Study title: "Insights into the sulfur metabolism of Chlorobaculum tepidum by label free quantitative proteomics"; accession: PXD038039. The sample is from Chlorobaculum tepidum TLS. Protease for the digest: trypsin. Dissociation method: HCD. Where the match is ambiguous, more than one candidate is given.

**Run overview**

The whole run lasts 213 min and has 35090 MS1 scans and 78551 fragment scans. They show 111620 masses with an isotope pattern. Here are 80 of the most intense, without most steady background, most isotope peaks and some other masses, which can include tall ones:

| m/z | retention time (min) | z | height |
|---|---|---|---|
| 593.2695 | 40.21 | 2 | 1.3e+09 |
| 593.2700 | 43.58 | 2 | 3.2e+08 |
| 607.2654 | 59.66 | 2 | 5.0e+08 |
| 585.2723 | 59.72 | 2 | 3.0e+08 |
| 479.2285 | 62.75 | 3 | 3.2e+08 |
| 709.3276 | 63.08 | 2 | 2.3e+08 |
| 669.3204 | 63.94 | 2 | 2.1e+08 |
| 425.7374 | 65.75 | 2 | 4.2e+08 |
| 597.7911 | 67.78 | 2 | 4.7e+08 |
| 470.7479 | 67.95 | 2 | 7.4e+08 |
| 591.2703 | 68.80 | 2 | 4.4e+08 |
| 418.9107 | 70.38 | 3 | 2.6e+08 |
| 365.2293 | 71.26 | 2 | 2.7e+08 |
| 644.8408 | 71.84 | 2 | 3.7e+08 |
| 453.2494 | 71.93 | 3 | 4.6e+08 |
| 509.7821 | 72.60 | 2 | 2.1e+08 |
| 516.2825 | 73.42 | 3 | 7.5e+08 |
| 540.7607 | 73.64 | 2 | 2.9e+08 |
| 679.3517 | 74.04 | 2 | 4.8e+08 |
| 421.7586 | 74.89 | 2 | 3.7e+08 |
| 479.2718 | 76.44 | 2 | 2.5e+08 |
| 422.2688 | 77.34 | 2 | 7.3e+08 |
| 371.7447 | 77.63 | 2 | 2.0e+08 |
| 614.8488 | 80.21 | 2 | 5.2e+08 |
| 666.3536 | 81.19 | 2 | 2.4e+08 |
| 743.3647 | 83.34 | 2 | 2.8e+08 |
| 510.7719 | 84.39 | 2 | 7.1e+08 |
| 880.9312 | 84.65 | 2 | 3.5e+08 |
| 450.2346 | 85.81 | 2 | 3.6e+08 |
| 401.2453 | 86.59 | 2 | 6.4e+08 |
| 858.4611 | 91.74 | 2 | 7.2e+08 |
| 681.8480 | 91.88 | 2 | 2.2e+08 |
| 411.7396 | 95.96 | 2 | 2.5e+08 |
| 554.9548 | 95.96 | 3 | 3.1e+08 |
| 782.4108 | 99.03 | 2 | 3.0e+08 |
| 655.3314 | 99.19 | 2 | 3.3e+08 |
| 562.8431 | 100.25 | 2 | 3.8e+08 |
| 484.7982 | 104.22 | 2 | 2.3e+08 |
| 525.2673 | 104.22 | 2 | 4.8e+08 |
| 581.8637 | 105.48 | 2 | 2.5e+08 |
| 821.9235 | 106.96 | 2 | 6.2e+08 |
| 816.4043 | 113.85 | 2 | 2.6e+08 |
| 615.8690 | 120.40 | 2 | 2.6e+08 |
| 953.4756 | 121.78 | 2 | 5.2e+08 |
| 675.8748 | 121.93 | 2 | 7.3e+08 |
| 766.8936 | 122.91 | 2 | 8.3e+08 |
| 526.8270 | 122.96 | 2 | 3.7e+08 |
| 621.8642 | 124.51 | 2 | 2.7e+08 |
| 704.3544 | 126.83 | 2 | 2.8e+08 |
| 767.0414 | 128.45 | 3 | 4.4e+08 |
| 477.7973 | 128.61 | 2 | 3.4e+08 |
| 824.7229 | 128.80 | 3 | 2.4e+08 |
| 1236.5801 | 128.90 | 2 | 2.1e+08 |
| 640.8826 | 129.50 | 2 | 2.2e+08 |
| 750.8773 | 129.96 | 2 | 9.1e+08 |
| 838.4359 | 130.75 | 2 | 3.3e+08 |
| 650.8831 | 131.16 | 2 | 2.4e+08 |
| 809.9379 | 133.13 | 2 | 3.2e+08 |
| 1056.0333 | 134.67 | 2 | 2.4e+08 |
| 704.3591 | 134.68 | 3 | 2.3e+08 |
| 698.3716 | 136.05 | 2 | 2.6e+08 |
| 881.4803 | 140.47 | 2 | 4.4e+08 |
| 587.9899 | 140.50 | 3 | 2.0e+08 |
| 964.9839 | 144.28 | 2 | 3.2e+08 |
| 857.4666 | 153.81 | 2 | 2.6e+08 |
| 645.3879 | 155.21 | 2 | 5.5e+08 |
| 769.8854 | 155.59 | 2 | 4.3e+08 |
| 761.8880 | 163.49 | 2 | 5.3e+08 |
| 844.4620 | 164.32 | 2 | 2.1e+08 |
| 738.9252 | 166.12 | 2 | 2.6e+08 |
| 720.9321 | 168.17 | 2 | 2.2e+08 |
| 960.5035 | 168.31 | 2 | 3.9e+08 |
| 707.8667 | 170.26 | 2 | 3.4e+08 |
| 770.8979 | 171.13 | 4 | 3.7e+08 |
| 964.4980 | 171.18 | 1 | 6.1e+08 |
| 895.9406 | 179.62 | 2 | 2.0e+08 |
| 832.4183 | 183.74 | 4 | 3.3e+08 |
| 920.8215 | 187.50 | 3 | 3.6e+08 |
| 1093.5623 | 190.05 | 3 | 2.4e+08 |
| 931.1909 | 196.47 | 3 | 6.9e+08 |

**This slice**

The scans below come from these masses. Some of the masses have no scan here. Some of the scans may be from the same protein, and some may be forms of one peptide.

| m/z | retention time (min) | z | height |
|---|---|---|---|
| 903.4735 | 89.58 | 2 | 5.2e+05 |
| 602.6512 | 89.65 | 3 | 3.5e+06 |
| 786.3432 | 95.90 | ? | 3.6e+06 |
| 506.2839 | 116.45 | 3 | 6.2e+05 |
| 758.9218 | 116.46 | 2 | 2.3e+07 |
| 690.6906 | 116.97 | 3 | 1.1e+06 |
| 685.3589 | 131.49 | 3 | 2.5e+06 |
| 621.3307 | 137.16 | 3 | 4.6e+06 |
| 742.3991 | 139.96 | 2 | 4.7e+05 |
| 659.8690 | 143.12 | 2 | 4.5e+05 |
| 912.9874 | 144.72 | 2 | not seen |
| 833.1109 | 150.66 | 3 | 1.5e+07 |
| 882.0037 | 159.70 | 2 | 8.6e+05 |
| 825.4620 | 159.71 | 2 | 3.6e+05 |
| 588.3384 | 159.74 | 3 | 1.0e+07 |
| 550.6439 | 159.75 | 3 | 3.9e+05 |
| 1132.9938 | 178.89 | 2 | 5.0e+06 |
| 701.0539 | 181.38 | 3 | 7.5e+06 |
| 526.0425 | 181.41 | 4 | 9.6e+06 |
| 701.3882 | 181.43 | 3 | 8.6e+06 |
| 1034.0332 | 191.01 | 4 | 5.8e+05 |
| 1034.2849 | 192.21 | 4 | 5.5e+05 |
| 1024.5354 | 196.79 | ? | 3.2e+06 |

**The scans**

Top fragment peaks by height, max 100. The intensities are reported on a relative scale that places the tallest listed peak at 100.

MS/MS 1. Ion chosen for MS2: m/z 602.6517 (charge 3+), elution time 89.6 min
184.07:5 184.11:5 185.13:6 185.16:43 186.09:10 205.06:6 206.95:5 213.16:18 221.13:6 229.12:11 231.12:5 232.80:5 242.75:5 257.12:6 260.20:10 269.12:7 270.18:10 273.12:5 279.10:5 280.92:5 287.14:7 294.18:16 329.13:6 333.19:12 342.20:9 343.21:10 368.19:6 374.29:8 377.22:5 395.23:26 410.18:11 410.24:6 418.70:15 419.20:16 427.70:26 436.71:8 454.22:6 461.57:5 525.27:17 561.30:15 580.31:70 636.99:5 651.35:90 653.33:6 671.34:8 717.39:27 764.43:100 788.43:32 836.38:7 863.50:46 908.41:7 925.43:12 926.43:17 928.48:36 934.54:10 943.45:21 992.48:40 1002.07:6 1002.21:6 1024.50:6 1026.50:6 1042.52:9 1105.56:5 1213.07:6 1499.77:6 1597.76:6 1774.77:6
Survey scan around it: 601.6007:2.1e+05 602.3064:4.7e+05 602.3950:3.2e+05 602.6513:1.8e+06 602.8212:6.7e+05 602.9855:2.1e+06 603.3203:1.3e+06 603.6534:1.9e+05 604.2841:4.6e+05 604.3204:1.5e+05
Top candidate: EGKLDQNSAVLAGQTFK, near certain, 99%
From: Phosphate acyltransferase (plsX, Q8KAP3)
Matched peaks:
  185.13 int LA
  185.16 int VL-CO
  186.09 int GQ
  213.16 int VL
  229.12 int LD
  257.12 int AGQ
  269.12 int GQT-H2O
  273.12 int NSA
  287.14 int GQT
  294.18 y2
  377.22 y3-H2O
  395.23 y3
  410.24 b4-H2O
  427.70 b8-H2O++
  436.71 b8++
  525.27 b5-H2O
  580.31 y5
  651.35 y6
  671.34 b6
  764.43 y7
  863.50 y8
  925.43 b9-H2O
  934.54 y9
  943.45 b9
  1024.50 b10-H2O
  1042.52 b10

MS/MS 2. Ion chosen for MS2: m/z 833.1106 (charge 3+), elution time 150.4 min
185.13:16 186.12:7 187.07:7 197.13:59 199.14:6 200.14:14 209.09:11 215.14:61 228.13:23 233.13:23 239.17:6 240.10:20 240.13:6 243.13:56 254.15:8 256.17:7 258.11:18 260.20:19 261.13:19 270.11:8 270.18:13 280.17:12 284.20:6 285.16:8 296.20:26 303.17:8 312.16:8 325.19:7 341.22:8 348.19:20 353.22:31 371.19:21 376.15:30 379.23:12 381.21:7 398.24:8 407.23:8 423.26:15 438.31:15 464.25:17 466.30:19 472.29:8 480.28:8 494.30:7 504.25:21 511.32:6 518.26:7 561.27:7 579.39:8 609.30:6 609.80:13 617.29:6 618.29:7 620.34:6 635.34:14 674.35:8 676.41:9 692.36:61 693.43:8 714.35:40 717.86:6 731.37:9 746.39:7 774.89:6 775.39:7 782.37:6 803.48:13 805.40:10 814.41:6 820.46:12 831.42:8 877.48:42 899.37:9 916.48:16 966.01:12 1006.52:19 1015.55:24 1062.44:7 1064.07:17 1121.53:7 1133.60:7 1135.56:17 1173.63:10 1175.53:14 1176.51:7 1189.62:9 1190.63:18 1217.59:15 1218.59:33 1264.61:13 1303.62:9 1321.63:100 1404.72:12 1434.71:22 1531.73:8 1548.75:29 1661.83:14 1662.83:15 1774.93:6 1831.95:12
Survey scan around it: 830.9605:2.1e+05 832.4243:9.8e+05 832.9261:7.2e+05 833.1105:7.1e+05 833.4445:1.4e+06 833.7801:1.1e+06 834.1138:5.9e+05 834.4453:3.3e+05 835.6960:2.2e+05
Top candidate: IEQPVVGLLNIGEEEGKGPDYLK, near certain, 99%
From: Phosphate acyltransferase (plsX, Q8KAP3)
Matched peaks:
  186.12 int GK
  187.07 int GE
  197.13 int PV
  199.14 int VV
  200.14 int LN-CO
  215.14 a2
  228.13 int LN
  240.10 int EQ-H2O
  243.13 b2
  256.17 int VVG
  258.11 int EQ
  260.20 y2
  270.11 int GPD
  270.18 int VGL
  284.20 int GLL
  285.16 int NIG
  296.20 int PVV
  325.19 int QPV
  341.22 int LLN
  353.22 int PVVG
  371.19 b3
  398.24 int GLLN
  423.26 y3
  466.30 int PVVGL
  579.39 int PVVGLL
  635.34 y5
  674.35 y6-H2O
  692.36 y6
  717.86 y13++
  774.89 y14++
  775.39 y14++ 13C
  820.46 y7
  831.42 y15++
  877.48 y8
  916.48 y17++
  966.01 y18++
  1006.52 y9
  1015.55 y19++
  1064.07 y20++
  1135.56 y10
  1264.61 y11
  1303.62 y12-H2O
  1321.63 y12
  1434.71 y13
  1531.73 y14-NH3
  1548.75 y14
  1661.83 y15
  1662.83 y15 13C
  1774.93 y16
  1831.95 y17

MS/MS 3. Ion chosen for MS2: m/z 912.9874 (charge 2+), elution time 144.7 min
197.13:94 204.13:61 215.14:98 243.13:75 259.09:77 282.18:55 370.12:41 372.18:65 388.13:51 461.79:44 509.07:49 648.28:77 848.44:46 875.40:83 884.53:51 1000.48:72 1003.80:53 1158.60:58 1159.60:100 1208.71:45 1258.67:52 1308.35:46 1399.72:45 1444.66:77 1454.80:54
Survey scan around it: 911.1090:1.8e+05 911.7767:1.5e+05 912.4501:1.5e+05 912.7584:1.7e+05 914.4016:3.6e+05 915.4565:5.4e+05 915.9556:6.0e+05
Top candidate: IEQ(deam)PVVGLLNIGEEEGK, long shot, 30% or IEQPVVGLLN(deam)IGEEEGK, long shot, 10% or other, toss-up, 60%
The site of the modification is ambiguous.
From: Phosphate acyltransferase (plsX, Q8KAP3), if the peptide is right
Matched peaks under the best match:
  204.13 y2
  215.14 a2
  243.13 b2
  370.12 int EEE-H2O
  372.18 b3
  388.13 int EEE
  648.28 y6
  875.40 y8
  1158.60 y11

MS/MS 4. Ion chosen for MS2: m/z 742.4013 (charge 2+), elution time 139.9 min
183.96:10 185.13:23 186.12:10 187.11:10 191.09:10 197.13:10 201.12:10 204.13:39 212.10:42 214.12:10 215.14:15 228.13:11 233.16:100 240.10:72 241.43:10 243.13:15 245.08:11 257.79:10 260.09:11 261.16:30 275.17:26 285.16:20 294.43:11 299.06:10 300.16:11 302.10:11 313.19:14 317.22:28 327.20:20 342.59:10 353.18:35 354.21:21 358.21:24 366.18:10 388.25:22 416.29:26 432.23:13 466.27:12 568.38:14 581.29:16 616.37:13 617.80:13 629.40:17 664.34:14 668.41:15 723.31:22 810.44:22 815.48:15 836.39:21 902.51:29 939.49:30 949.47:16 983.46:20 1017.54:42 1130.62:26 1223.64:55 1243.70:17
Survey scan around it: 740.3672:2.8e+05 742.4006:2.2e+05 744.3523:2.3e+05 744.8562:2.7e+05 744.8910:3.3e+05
Top candidate: FIGNIEGHDILAGK, near certain, 99%
From: Phosphate acyltransferase (plsX, Q8KAP3)
Matched peaks:
  186.12 y2-H2O
  187.11 y2-NH3
  204.13 y2
  233.16 a2
  261.16 b2
  275.17 y3
  285.16 int IGN
  300.16 int IEG
  388.25 y4
  432.23 b4
  616.37 y6
  810.44 y8
  939.49 y9
  983.46 b9
  1223.64 y12

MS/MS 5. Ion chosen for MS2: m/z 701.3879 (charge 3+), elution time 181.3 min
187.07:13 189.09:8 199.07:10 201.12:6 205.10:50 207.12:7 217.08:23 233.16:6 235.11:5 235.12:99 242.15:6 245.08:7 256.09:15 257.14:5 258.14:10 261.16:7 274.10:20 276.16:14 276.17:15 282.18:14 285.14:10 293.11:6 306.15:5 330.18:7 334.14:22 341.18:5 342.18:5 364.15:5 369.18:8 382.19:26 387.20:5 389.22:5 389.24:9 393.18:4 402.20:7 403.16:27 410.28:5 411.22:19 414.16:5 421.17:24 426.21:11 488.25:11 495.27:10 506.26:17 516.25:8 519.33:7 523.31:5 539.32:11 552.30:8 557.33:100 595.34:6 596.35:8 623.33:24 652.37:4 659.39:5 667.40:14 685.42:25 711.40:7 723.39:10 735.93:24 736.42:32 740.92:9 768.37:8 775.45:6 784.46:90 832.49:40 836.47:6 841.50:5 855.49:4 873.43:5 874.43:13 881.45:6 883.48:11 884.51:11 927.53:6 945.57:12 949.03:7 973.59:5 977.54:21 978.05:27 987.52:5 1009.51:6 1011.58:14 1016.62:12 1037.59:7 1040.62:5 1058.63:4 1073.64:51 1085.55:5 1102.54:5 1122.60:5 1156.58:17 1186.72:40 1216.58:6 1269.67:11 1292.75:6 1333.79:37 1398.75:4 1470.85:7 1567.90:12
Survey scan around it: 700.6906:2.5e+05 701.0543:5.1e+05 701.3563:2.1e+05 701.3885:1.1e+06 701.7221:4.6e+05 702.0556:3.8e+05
Top candidate: FGESIPHFLGAIFKPALEK via the M+1 peak, near certain, 99%
From: Phosphate acyltransferase (plsX, Q8KAP3)
Matched peaks:
  187.07 int GE
  189.09 int ES-CO
  199.07 int ES-H2O
  201.12 int SI
  205.10 b2
  207.12 int PH-CO
  217.08 int ES
  233.16 int FL-CO
  235.12 int PH
  242.15 int LGA
  256.09 int GES-H2O
  257.14 int HF-CO
  258.14 y2-H2O
  261.16 int FL
  274.10 int GES
  276.16 y2
  276.17 int FK
  282.18 int PAL
  285.14 int HF
  306.15 a3
  334.14 b3
  382.19 int PHF
  389.22 int FLGA
  389.24 y3
  393.18 a4
  403.16 b4-H2O
  410.28 int KPAL
  411.22 int PALE
  421.17 b4
  495.27 int IPHF
  516.25 b5-H2O
  539.32 y5-H2O
  552.30 int PHFLG
  557.33 y5
  623.33 int PHFLGA
  667.40 y12++
  685.42 y6
  735.93 y13++
  768.37 b7
  775.45 y14-H2O++
  784.46 y14++
  832.49 y7
  884.51 y16++
  945.57 y8
  949.03 y17++
  977.54 y18++
  978.05 y18++ 13C
  1016.62 y9
  1073.64 y10
  1085.55 b10
  1156.58 b11
  1186.72 y11
  1269.67 b12
  1333.79 y12
  1470.85 y13
  1567.90 y14

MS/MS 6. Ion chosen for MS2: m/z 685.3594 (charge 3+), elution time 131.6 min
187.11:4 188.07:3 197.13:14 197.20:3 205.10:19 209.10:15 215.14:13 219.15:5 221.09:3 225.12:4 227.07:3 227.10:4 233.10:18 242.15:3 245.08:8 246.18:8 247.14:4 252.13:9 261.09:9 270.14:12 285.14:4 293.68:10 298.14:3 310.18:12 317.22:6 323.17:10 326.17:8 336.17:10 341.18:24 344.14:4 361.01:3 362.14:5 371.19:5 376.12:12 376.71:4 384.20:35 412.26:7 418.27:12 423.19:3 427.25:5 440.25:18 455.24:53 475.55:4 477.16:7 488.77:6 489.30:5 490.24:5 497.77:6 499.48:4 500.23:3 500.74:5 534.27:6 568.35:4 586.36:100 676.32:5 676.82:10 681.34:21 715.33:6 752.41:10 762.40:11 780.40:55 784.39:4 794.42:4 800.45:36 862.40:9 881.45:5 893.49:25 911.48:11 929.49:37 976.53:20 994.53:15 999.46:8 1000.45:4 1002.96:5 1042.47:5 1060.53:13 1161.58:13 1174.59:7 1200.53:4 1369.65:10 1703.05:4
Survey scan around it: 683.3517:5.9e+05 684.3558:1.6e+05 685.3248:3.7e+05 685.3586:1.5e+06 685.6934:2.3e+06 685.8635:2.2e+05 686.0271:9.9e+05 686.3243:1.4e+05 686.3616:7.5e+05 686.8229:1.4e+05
Top candidate: FVHAPEVITMEDVPATAVK, near certain, 99%
From: Phosphate acyltransferase (plsX, Q8KAP3)
Matched peaks:
  197.13 int VP
  205.10 int TM-CO
  209.10 int HA
  215.14 int IT
  219.15 a2
  227.07 int ED-H2O
  227.10 int PE
  233.10 int TM
  245.08 int ED
  246.18 y2
  247.14 b2
  252.13 int PAT-H2O
  261.09 int ME
  270.14 int PAT
  293.68 y6++
  298.14 int APE
  317.22 y3
  326.17 int PEV
  341.18 int PATA
  344.14 int EDV
  362.14 int TME
  376.12 int MED
  384.20 b3
  418.27 y4
  427.25 a4
  440.25 int PATAV
  455.24 b4
  477.16 int TMED
  488.77 b9-H2O++
  489.30 y5
  497.77 b9++
  568.35 y6-H2O
  586.36 y6
  676.32 b12-H2O++
  681.34 b6
  752.41 a7
  780.40 b7
  800.45 y8
  893.49 b8
  911.48 y9-H2O
  929.49 y9
  976.53 b9-H2O
  994.53 b9
  1060.53 y10
  1161.58 y11
  1369.65 b12

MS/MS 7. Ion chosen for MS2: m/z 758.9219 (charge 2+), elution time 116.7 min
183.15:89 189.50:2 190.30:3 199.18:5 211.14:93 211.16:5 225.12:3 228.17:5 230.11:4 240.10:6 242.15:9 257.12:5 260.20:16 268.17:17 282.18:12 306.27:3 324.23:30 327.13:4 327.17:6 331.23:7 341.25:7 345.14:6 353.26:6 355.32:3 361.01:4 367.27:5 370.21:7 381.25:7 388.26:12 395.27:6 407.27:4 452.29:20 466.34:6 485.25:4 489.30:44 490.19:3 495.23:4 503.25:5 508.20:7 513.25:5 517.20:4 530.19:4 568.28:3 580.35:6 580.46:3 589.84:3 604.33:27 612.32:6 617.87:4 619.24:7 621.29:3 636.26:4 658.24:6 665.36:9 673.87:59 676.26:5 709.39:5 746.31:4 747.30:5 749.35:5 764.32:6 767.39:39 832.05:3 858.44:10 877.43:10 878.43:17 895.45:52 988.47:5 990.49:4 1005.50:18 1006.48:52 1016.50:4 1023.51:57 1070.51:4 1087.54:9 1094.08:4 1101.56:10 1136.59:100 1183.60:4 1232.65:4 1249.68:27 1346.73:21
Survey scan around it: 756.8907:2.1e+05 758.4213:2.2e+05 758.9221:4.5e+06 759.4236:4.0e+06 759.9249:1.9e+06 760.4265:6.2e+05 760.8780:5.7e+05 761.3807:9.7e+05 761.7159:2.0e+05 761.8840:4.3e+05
Top candidate: VAPLLQQYDTGALK, near certain, 99%
From: Phosphate acyltransferase (plsX, Q8KAP3)
Matched peaks:
  183.15 int PL-CO
  211.14 int PL
  230.11 int TGA
  242.15 int LQ
  257.12 int QQ
  260.20 y2
  268.17 b3
  282.18 int APL
  324.23 int PLL
  331.23 y3
  345.14 int DTGA
  353.26 a4
  370.21 int LQQ
  381.25 b4
  388.26 y4
  395.27 int APLL
  452.29 int PLLQ
  489.30 y5
  503.25 y9-H2O++
  508.20 int QYDT
  604.33 y6
  665.36 y12-NH3++
  673.87 y12++
  709.39 y13++
  767.39 y7
  878.43 y8-NH3
  895.45 y8
  1005.50 y9-H2O
  1006.48 y9-NH3
  1023.51 y9
  1136.59 y10
  1232.65 y11-NH3
  1249.68 y11
  1346.73 y12

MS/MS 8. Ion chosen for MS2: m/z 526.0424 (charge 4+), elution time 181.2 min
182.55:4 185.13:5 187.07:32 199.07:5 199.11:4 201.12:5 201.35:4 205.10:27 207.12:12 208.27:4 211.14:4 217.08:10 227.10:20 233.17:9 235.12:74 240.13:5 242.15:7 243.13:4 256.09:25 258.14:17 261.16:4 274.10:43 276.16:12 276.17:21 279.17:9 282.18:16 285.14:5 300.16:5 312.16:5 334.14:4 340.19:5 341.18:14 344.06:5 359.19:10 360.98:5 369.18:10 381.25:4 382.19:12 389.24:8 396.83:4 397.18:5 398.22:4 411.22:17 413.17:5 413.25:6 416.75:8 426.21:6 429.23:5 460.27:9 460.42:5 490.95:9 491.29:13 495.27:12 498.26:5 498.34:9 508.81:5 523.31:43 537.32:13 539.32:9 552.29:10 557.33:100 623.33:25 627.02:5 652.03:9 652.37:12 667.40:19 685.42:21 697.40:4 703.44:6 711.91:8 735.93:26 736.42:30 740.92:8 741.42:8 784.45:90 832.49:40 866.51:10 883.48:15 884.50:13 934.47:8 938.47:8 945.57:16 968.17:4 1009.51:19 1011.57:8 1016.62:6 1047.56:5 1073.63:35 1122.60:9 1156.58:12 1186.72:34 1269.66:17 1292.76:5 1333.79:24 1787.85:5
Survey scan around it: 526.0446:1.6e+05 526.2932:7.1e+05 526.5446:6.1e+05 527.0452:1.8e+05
Top candidate: FGESIPHFLGAIFKPALEK, near certain, 99%
From: Phosphate acyltransferase (plsX, Q8KAP3)
Matched peaks:
  185.13 int AI
  187.07 int GE
  199.07 int ES-H2O
  201.12 int SI
  205.10 b2
  207.12 int PH-CO
  211.14 int IP
  217.08 int ES
  233.17 int FL-CO
  235.12 int PH
  242.15 int LGA
  243.13 int LE
  256.09 int GES-H2O
  258.14 y2-H2O
  261.16 int FL
  274.10 int GES
  276.16 y2
  276.17 int FK
  279.17 y5++
  282.18 int PAL
  285.14 int HF
  334.14 b3
  382.19 int PHF
  389.24 y3
  398.22 int HFL
  411.22 int PALE
  416.75 y7++
  460.27 y4
  490.95 y13+++
  491.29 y13+++ 13C
  495.27 int IPHF
  508.81 y9++
  523.31 y14+++
  537.32 y10++
  539.32 y5-H2O
  552.29 int PHFLG
  557.33 y5
  623.33 int PHFLGA
  652.03 y18+++
  652.37 y18+++ 13C
  667.40 y12++
  685.42 y6
  735.93 y13++
  784.45 y14++
  832.49 y7
  884.50 y16++
  945.57 y8
  1016.62 y9
  1073.63 y10
  1156.58 b11
  1186.72 y11
  1269.66 b12
  1333.79 y12

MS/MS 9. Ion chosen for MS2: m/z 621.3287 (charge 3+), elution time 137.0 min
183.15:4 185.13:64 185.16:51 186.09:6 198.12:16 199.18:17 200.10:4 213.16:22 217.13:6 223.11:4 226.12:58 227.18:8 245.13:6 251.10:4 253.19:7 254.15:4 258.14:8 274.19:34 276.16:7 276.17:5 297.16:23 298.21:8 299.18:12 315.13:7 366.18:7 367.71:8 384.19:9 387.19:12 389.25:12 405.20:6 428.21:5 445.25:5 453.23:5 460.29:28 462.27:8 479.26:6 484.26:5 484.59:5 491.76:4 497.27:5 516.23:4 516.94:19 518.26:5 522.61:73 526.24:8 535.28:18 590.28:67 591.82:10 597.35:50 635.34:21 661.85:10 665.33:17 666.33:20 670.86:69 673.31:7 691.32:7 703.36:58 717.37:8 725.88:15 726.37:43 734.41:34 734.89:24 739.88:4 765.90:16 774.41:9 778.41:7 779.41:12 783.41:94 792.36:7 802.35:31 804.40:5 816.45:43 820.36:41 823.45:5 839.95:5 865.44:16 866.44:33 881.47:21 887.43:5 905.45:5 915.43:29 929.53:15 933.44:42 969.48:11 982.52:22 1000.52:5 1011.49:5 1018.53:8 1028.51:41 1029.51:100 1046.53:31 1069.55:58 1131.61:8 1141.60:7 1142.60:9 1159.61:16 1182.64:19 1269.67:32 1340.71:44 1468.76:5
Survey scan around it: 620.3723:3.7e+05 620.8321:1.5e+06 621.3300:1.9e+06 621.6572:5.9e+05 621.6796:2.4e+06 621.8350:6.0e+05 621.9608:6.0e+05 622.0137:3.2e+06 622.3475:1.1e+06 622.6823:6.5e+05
Top candidate: ESGNRFEILLIGQEEK, near certain, 99%
From: Phosphate acyltransferase (plsX, Q8KAP3)
Matched peaks:
  258.14 y2-H2O
  276.16 y2
  315.13 int GQE
  387.19 y3-H2O
  405.20 y3
  428.21 int IGQE
  516.23 y4-NH3
  526.24 b5-H2O
  590.28 y5
  673.31 b6-H2O
  691.32 b6
  703.36 y6
  792.36 a7
  802.35 b7-H2O
  816.45 y7
  820.36 b7
  823.45 y14++
  905.45 a8
  915.43 b8-H2O
  929.53 y8
  933.44 b8
  1018.53 a9
  1028.51 b9-H2O
  1029.51 b9-NH3
  1046.53 b9
  1131.61 a10
  1141.60 b10-H2O
  1142.60 b10-H2O 13C
  1159.61 b10
Probably mixed in: VIYSLFEDVR, charge 2, m/z 620.83; its peaks: b2 213.16, y2 274.19, y4 518.26, y5 665.33, y6 778.41, y7 865.44

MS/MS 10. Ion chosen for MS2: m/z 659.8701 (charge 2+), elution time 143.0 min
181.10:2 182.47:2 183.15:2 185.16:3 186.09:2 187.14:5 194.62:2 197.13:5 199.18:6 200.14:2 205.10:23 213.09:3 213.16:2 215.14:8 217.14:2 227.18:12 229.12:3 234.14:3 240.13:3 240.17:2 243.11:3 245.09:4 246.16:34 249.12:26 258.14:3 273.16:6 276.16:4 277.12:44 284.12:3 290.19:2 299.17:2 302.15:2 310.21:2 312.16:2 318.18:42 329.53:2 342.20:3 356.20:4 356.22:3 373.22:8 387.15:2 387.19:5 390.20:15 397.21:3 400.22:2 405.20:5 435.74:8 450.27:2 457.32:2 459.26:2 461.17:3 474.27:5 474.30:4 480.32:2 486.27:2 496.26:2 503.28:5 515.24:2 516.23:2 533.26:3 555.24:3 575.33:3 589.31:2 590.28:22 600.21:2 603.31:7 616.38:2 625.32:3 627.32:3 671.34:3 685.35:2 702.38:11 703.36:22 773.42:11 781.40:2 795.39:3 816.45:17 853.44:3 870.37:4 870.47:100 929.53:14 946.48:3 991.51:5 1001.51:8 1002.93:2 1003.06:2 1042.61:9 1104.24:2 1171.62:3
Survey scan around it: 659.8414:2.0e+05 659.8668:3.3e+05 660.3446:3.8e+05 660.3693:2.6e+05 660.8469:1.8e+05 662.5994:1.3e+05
Compared with scan 9, the neutral mass is about 543.24 Da lighter. The peaks in common include scan 9's y2, y3, y5, y6, y7 and y8. Shifted by that mass: scan 9's b7 to 277.12 (b2 here), b8 to 390.20 (b3 here), b9 to 503.28 (b4 here), b10 to 616.38 (b5 here).
Top candidate: FEILLIGQEEK, very likely, 90%
From: Phosphate acyltransferase (plsX, Q8KAP3)
Matched peaks:
  249.12 a2
  258.14 y2-H2O
  276.16 y2
  277.12 b2
  299.17 int IGQ
  356.22 int EIL
  387.15 int QEE
  387.19 y3-H2O
  390.20 b3
  405.20 y3
  503.28 b4
  515.24 y4-H2O
  516.23 y4-NH3
  533.26 y4
  590.28 y5
  616.38 b5
  685.35 y6-H2O
  703.36 y6
  816.45 y7
  929.53 y8
  1042.61 y9
Probably mixed in: FGLMPAVELDAR, charge 2, m/z 659.84; its peaks: b2 205.10, y2 246.16, b3 318.18, y4 474.27, y5 603.31, y6 702.38, y7 773.42, y8 870.47, y9 1001.51, y11 1171.62

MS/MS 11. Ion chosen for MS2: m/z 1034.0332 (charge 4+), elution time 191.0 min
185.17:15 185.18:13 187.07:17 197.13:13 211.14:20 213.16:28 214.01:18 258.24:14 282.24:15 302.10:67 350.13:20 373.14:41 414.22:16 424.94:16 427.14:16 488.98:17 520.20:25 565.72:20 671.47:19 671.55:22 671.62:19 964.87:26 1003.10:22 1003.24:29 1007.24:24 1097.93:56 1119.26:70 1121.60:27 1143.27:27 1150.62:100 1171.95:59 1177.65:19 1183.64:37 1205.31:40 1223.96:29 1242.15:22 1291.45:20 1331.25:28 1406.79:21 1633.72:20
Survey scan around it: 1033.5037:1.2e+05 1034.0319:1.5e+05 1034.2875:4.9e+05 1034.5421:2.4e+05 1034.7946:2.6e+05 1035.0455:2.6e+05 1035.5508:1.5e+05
Top candidate: DADAFVSAGNTGAMM(ox)AASLFVLGRIPGVLRPTIYAYFPR via the M+1 peak, long shot, 25% or DADAFVSAGNTGAM(ox)MAASLFVLGRIPGVLRPTIYAYFPR via the M+1 peak, long shot, 25% or DADAFVSAGNTGAMMAASLFVLGRIP(ox)GVLRPTIYAYFPR via the M+1 peak, long shot, 5% or other, toss-up, 45%
The site of the modification is ambiguous.
From: Phosphate acyltransferase (plsX, Q8KAP3), if the peptide is right
Matched peaks under the best match:
  187.07 b2
  302.10 b3
  373.14 b4
  520.20 b5
  1119.26 y31+++
  1171.95 y33+++

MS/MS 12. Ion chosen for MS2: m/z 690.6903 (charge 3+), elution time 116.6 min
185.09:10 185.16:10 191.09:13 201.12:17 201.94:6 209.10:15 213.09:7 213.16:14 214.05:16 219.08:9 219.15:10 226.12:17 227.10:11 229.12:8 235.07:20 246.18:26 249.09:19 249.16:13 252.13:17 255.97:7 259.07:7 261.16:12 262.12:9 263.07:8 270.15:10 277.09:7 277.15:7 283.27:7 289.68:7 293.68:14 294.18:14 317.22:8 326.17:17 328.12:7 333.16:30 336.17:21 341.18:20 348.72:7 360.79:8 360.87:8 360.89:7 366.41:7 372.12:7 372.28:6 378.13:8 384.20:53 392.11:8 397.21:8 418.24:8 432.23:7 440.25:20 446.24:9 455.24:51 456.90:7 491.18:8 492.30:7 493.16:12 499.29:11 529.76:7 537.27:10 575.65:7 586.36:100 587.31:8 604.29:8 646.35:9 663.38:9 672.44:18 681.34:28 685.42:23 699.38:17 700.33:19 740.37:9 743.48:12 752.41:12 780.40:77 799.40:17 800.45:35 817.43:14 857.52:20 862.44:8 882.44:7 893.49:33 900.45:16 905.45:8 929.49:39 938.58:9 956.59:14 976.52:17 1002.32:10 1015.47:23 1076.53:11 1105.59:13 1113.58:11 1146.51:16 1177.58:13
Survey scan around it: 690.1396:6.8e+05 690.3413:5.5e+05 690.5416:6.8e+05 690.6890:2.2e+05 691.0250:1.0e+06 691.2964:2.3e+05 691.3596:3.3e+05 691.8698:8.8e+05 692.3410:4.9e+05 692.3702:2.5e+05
Relative to scan 6, this peptide measures about 15.99 Da heavier. Recurring here: that scan's b7, b8, y2, y3, y6, y6++, y8 and y9. Moved by the same mass: scan 6's y10 to 1076.53, y11 to 1177.58.
Top candidate: FVHAPEVITM(ox)EDVPATAVK, near certain, 99%
From: Phosphate acyltransferase (plsX, Q8KAP3)
Matched peaks:
  185.16 int VI-CO
  201.12 y4-NH3++
  209.10 int HA
  213.16 int VI
  219.15 a2
  227.10 int PE
  229.12 int EV
  246.18 y2
  249.09 int TM(ox)
  252.13 int PAT-H2O
  259.07 int M(ox)E-H2O
  270.15 int PAT
  277.09 int M(ox)E
  293.68 y6++
  317.22 y3
  326.17 int PEV
  341.18 int PATA
  378.13 int TM(ox)E
  384.20 b3
  392.11 int M(ox)ED
  397.21 int APEV
  440.25 int PATAV
  455.24 b4
  491.18 int M(ox)EDV
  493.16 int TM(ox)ED
  529.76 y10-H2O++
  586.36 y6
  681.34 b6
  685.42 y7
  752.41 a7
  780.40 b7
  800.45 y8
  893.49 b8
  929.49 y9
  976.52 b9-H2O
  1076.53 y10
  1113.58 y11-CH4SO
  1177.58 y11

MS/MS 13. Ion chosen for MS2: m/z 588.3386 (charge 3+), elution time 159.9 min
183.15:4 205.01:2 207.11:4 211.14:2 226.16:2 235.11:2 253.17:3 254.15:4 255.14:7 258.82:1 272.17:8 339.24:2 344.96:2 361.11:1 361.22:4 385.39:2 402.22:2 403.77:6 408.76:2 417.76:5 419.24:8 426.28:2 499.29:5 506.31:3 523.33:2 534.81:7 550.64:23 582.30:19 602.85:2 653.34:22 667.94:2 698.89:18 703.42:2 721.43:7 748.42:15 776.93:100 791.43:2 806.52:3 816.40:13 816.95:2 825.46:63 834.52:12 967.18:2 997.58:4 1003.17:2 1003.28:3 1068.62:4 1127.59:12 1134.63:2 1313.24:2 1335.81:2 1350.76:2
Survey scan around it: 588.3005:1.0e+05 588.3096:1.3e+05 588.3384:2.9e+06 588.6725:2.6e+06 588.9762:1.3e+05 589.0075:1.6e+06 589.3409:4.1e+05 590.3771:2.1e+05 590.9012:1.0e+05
Top candidate: IPGVLRPTIYAYFPR, near certain, 99%
From: Phosphate acyltransferase (plsX, Q8KAP3)
Matched peaks:
  183.15 a2
  207.11 int YA-CO
  211.14 b2
  235.11 int YA
  254.15 int PGV
  255.14 y2-NH3
  272.17 y2
  402.22 y3-NH3
  408.76 b8-H2O++
  417.76 b8++
  419.24 y3
  426.28 int GVLR
  523.33 int PGVLR
  550.64 y14+++
  582.30 y4
  653.34 y5
  698.89 y11++
  748.42 y12++
  776.93 y13++
  806.52 a8
  816.40 y6
  816.95 y14-NH3++
  825.46 y14++
  834.52 b8
  1127.59 y9

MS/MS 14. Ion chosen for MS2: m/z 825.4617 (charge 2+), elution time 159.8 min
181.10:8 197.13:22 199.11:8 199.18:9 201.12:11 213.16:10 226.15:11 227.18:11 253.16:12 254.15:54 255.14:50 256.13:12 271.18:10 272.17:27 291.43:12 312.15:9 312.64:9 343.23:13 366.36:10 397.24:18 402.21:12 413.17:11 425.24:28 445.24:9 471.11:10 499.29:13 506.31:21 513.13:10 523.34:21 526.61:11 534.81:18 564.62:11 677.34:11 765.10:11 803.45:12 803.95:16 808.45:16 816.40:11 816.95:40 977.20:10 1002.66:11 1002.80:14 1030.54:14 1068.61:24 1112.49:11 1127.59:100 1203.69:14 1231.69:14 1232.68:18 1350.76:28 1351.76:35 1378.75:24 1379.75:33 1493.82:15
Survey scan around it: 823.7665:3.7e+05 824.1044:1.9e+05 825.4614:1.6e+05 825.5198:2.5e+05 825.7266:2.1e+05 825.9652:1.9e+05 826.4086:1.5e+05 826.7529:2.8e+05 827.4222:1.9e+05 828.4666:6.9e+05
Compared with scan 13, this peptide measures about 113.09 Da lighter. The two peak together, so the shorter may have broken off the longer in the ion source. The peaks in common include that scan's y2, y6 and y9.
Top candidate: PGVLRPTIYAYFPR, near certain, 99%
From: Phosphate acyltransferase (plsX, Q8KAP3)
Matched peaks:
  181.10 int PT-H2O
  199.11 int PT
  213.16 int VL
  226.15 a3
  254.15 b3
  255.14 y2-NH3
  272.17 y2
  402.21 y3-NH3
  499.29 b9++
  506.31 b5-NH3
  523.34 b5
  534.81 b10++
  816.40 y6
  816.95 precursor-NH3++
  1030.54 y8
  1068.61 b10
  1127.59 y9
  1203.69 a11
  1231.69 b11
  1232.68 b11 13C
  1350.76 a12
  1351.76 a12 13C
  1378.75 b12
  1379.75 y11-NH3

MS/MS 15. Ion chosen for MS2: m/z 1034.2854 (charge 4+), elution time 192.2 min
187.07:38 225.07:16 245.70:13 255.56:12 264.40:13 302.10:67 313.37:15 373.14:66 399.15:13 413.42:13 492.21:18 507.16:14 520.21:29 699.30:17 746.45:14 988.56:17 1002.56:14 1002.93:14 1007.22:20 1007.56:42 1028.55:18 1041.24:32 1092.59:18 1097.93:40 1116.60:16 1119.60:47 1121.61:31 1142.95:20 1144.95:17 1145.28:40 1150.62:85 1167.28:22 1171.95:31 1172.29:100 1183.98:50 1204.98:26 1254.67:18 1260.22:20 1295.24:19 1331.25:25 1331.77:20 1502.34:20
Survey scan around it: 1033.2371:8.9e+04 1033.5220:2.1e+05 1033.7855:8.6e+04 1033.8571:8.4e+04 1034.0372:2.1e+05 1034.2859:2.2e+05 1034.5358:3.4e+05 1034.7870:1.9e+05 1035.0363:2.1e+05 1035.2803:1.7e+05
Top candidate: DADAFVSAGNTGAM(ox)MAASLFVLGRIPGVLRPTIYAYFPR via the M+2 peak, long shot, 30% or DADAFVSAGNTGAMM(ox)AASLFVLGRIPGVLRPTIYAYFPR via the M+2 peak, long shot, 30% or other, toss-up, 40%
The site of the modification is ambiguous.
From: Phosphate acyltransferase (plsX, Q8KAP3), if the peptide is right
Matched peaks under the best match:
  187.07 b2
  302.10 b3
  373.14 b4
  492.21 a5
  520.21 b5
  988.56 y17++
  1028.55 y28+++
  1142.95 y32+++
  1171.95 y33+++
  1172.29 y33+++ 13C
  1204.98 y34+++
  1295.24 y23-NH3++

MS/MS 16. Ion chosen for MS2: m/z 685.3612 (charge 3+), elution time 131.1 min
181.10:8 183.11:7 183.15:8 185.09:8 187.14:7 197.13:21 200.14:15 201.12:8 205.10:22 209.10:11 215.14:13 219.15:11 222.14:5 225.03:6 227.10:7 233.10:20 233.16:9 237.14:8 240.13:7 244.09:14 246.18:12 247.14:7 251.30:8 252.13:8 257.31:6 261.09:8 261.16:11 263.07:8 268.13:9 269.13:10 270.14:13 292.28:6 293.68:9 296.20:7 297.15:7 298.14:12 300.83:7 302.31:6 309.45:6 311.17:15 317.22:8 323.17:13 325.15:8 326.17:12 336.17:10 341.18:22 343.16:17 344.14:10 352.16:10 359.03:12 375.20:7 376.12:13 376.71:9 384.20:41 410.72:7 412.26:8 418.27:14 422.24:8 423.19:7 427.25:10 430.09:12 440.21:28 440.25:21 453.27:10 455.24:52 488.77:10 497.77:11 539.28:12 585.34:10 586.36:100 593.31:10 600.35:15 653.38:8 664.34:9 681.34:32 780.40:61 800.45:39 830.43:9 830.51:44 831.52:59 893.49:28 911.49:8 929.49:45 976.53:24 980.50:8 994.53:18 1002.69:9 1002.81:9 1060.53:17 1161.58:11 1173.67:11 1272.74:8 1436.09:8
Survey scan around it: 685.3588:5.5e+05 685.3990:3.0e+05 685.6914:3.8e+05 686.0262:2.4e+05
Same precursor as scan 6. Recurring here: that scan's y3, y4, y6, y6++, y8, y9, y10 and y11.
Top candidate: FVHAPEVITMEDVPATAVK, near certain, 99%
From: Phosphate acyltransferase (plsX, Q8KAP3)
Matched peaks:
  187.14 int IT-CO
  197.13 int VP
  201.12 y4-NH3++
  205.10 int TM-CO
  209.10 int HA
  215.14 int IT
  219.15 a2
  227.10 int PE
  233.10 int TM
  237.14 int VH
  246.18 y2
  247.14 b2
  252.13 int PAT-H2O
  261.09 int ME
  270.14 int PAT
  293.68 y6++
  298.14 int APE
  317.22 y3
  326.17 int PEV
  341.18 int PATA
  344.14 int EDV
  376.12 int MED
  384.20 b3
  418.27 y4
  427.25 a4
  440.25 int PATAV
  455.24 b4
  488.77 b9-H2O++
  497.77 b9++
  586.36 y6
  681.34 b6
  780.40 b7
  800.45 y8
  893.49 b8
  911.49 y9-H2O
  929.49 y9
  976.53 b9-H2O
  994.53 b9
  1060.53 y10
  1161.58 y11

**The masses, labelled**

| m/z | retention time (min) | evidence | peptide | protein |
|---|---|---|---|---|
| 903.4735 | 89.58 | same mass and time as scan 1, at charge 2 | EGKLDQNSAVLAGQTFK | plsX |
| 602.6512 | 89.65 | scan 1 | EGKLDQNSAVLAGQTFK | plsX |
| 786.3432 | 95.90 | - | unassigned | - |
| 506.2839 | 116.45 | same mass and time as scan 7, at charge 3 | VAPLLQQYDTGALK | plsX |
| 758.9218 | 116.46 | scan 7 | VAPLLQQYDTGALK | plsX |
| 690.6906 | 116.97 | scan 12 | FVHAPEVITM(ox)EDVPATAVK | plsX |
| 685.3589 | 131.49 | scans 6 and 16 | FVHAPEVITMEDVPATAVK | plsX |
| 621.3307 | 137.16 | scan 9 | ESGNRFEILLIGQEEK | plsX |
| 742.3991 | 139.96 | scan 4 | FIGNIEGHDILAGK | plsX |
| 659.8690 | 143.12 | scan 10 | FEILLIGQEEK | plsX |
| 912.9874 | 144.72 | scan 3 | IEQ(deam)PVVGLLNIGEEEGK (only a guess) | plsX, if the peptide is right |
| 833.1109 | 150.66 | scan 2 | IEQPVVGLLNIGEEEGKGPDYLK | plsX |
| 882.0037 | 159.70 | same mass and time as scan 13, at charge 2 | IPGVLRPTIYAYFPR | plsX |
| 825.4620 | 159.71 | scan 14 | PGVLRPTIYAYFPR | plsX |
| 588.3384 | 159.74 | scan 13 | IPGVLRPTIYAYFPR | plsX |
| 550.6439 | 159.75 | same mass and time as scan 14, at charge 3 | PGVLRPTIYAYFPR | plsX |
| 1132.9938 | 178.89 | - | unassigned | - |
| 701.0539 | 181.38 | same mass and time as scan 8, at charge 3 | FGESIPHFLGAIFKPALEK | plsX |
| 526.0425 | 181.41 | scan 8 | FGESIPHFLGAIFKPALEK | plsX |
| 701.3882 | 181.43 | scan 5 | FGESIPHFLGAIFKPALEK via the M+1 peak | plsX |
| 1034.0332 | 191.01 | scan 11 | DADAFVSAGNTGAMM(ox)AASLFVLGRIPGVLRPTIYAYFPR via the M+1 peak (only a guess) | plsX, if the peptide is right |
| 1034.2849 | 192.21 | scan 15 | DADAFVSAGNTGAM(ox)MAASLFVLGRIPGVLRPTIYAYFPR via the M+2 peak (only a guess) | plsX, if the peptide is right |
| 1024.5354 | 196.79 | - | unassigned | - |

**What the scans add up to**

- Scans 1, 2, 4, 5, 6, 7, 8, 9, 10, 12, 13, 14 and 16: 10 peptides of Phosphate acyltransferase (plsX, Q8KAP3). These scans cover residues 20-49, 52-70, 112-126, 165-187, 204-217, 234-252 and 256-272 of its 331 residues. Scans 3, 11 and 15 may belong here too.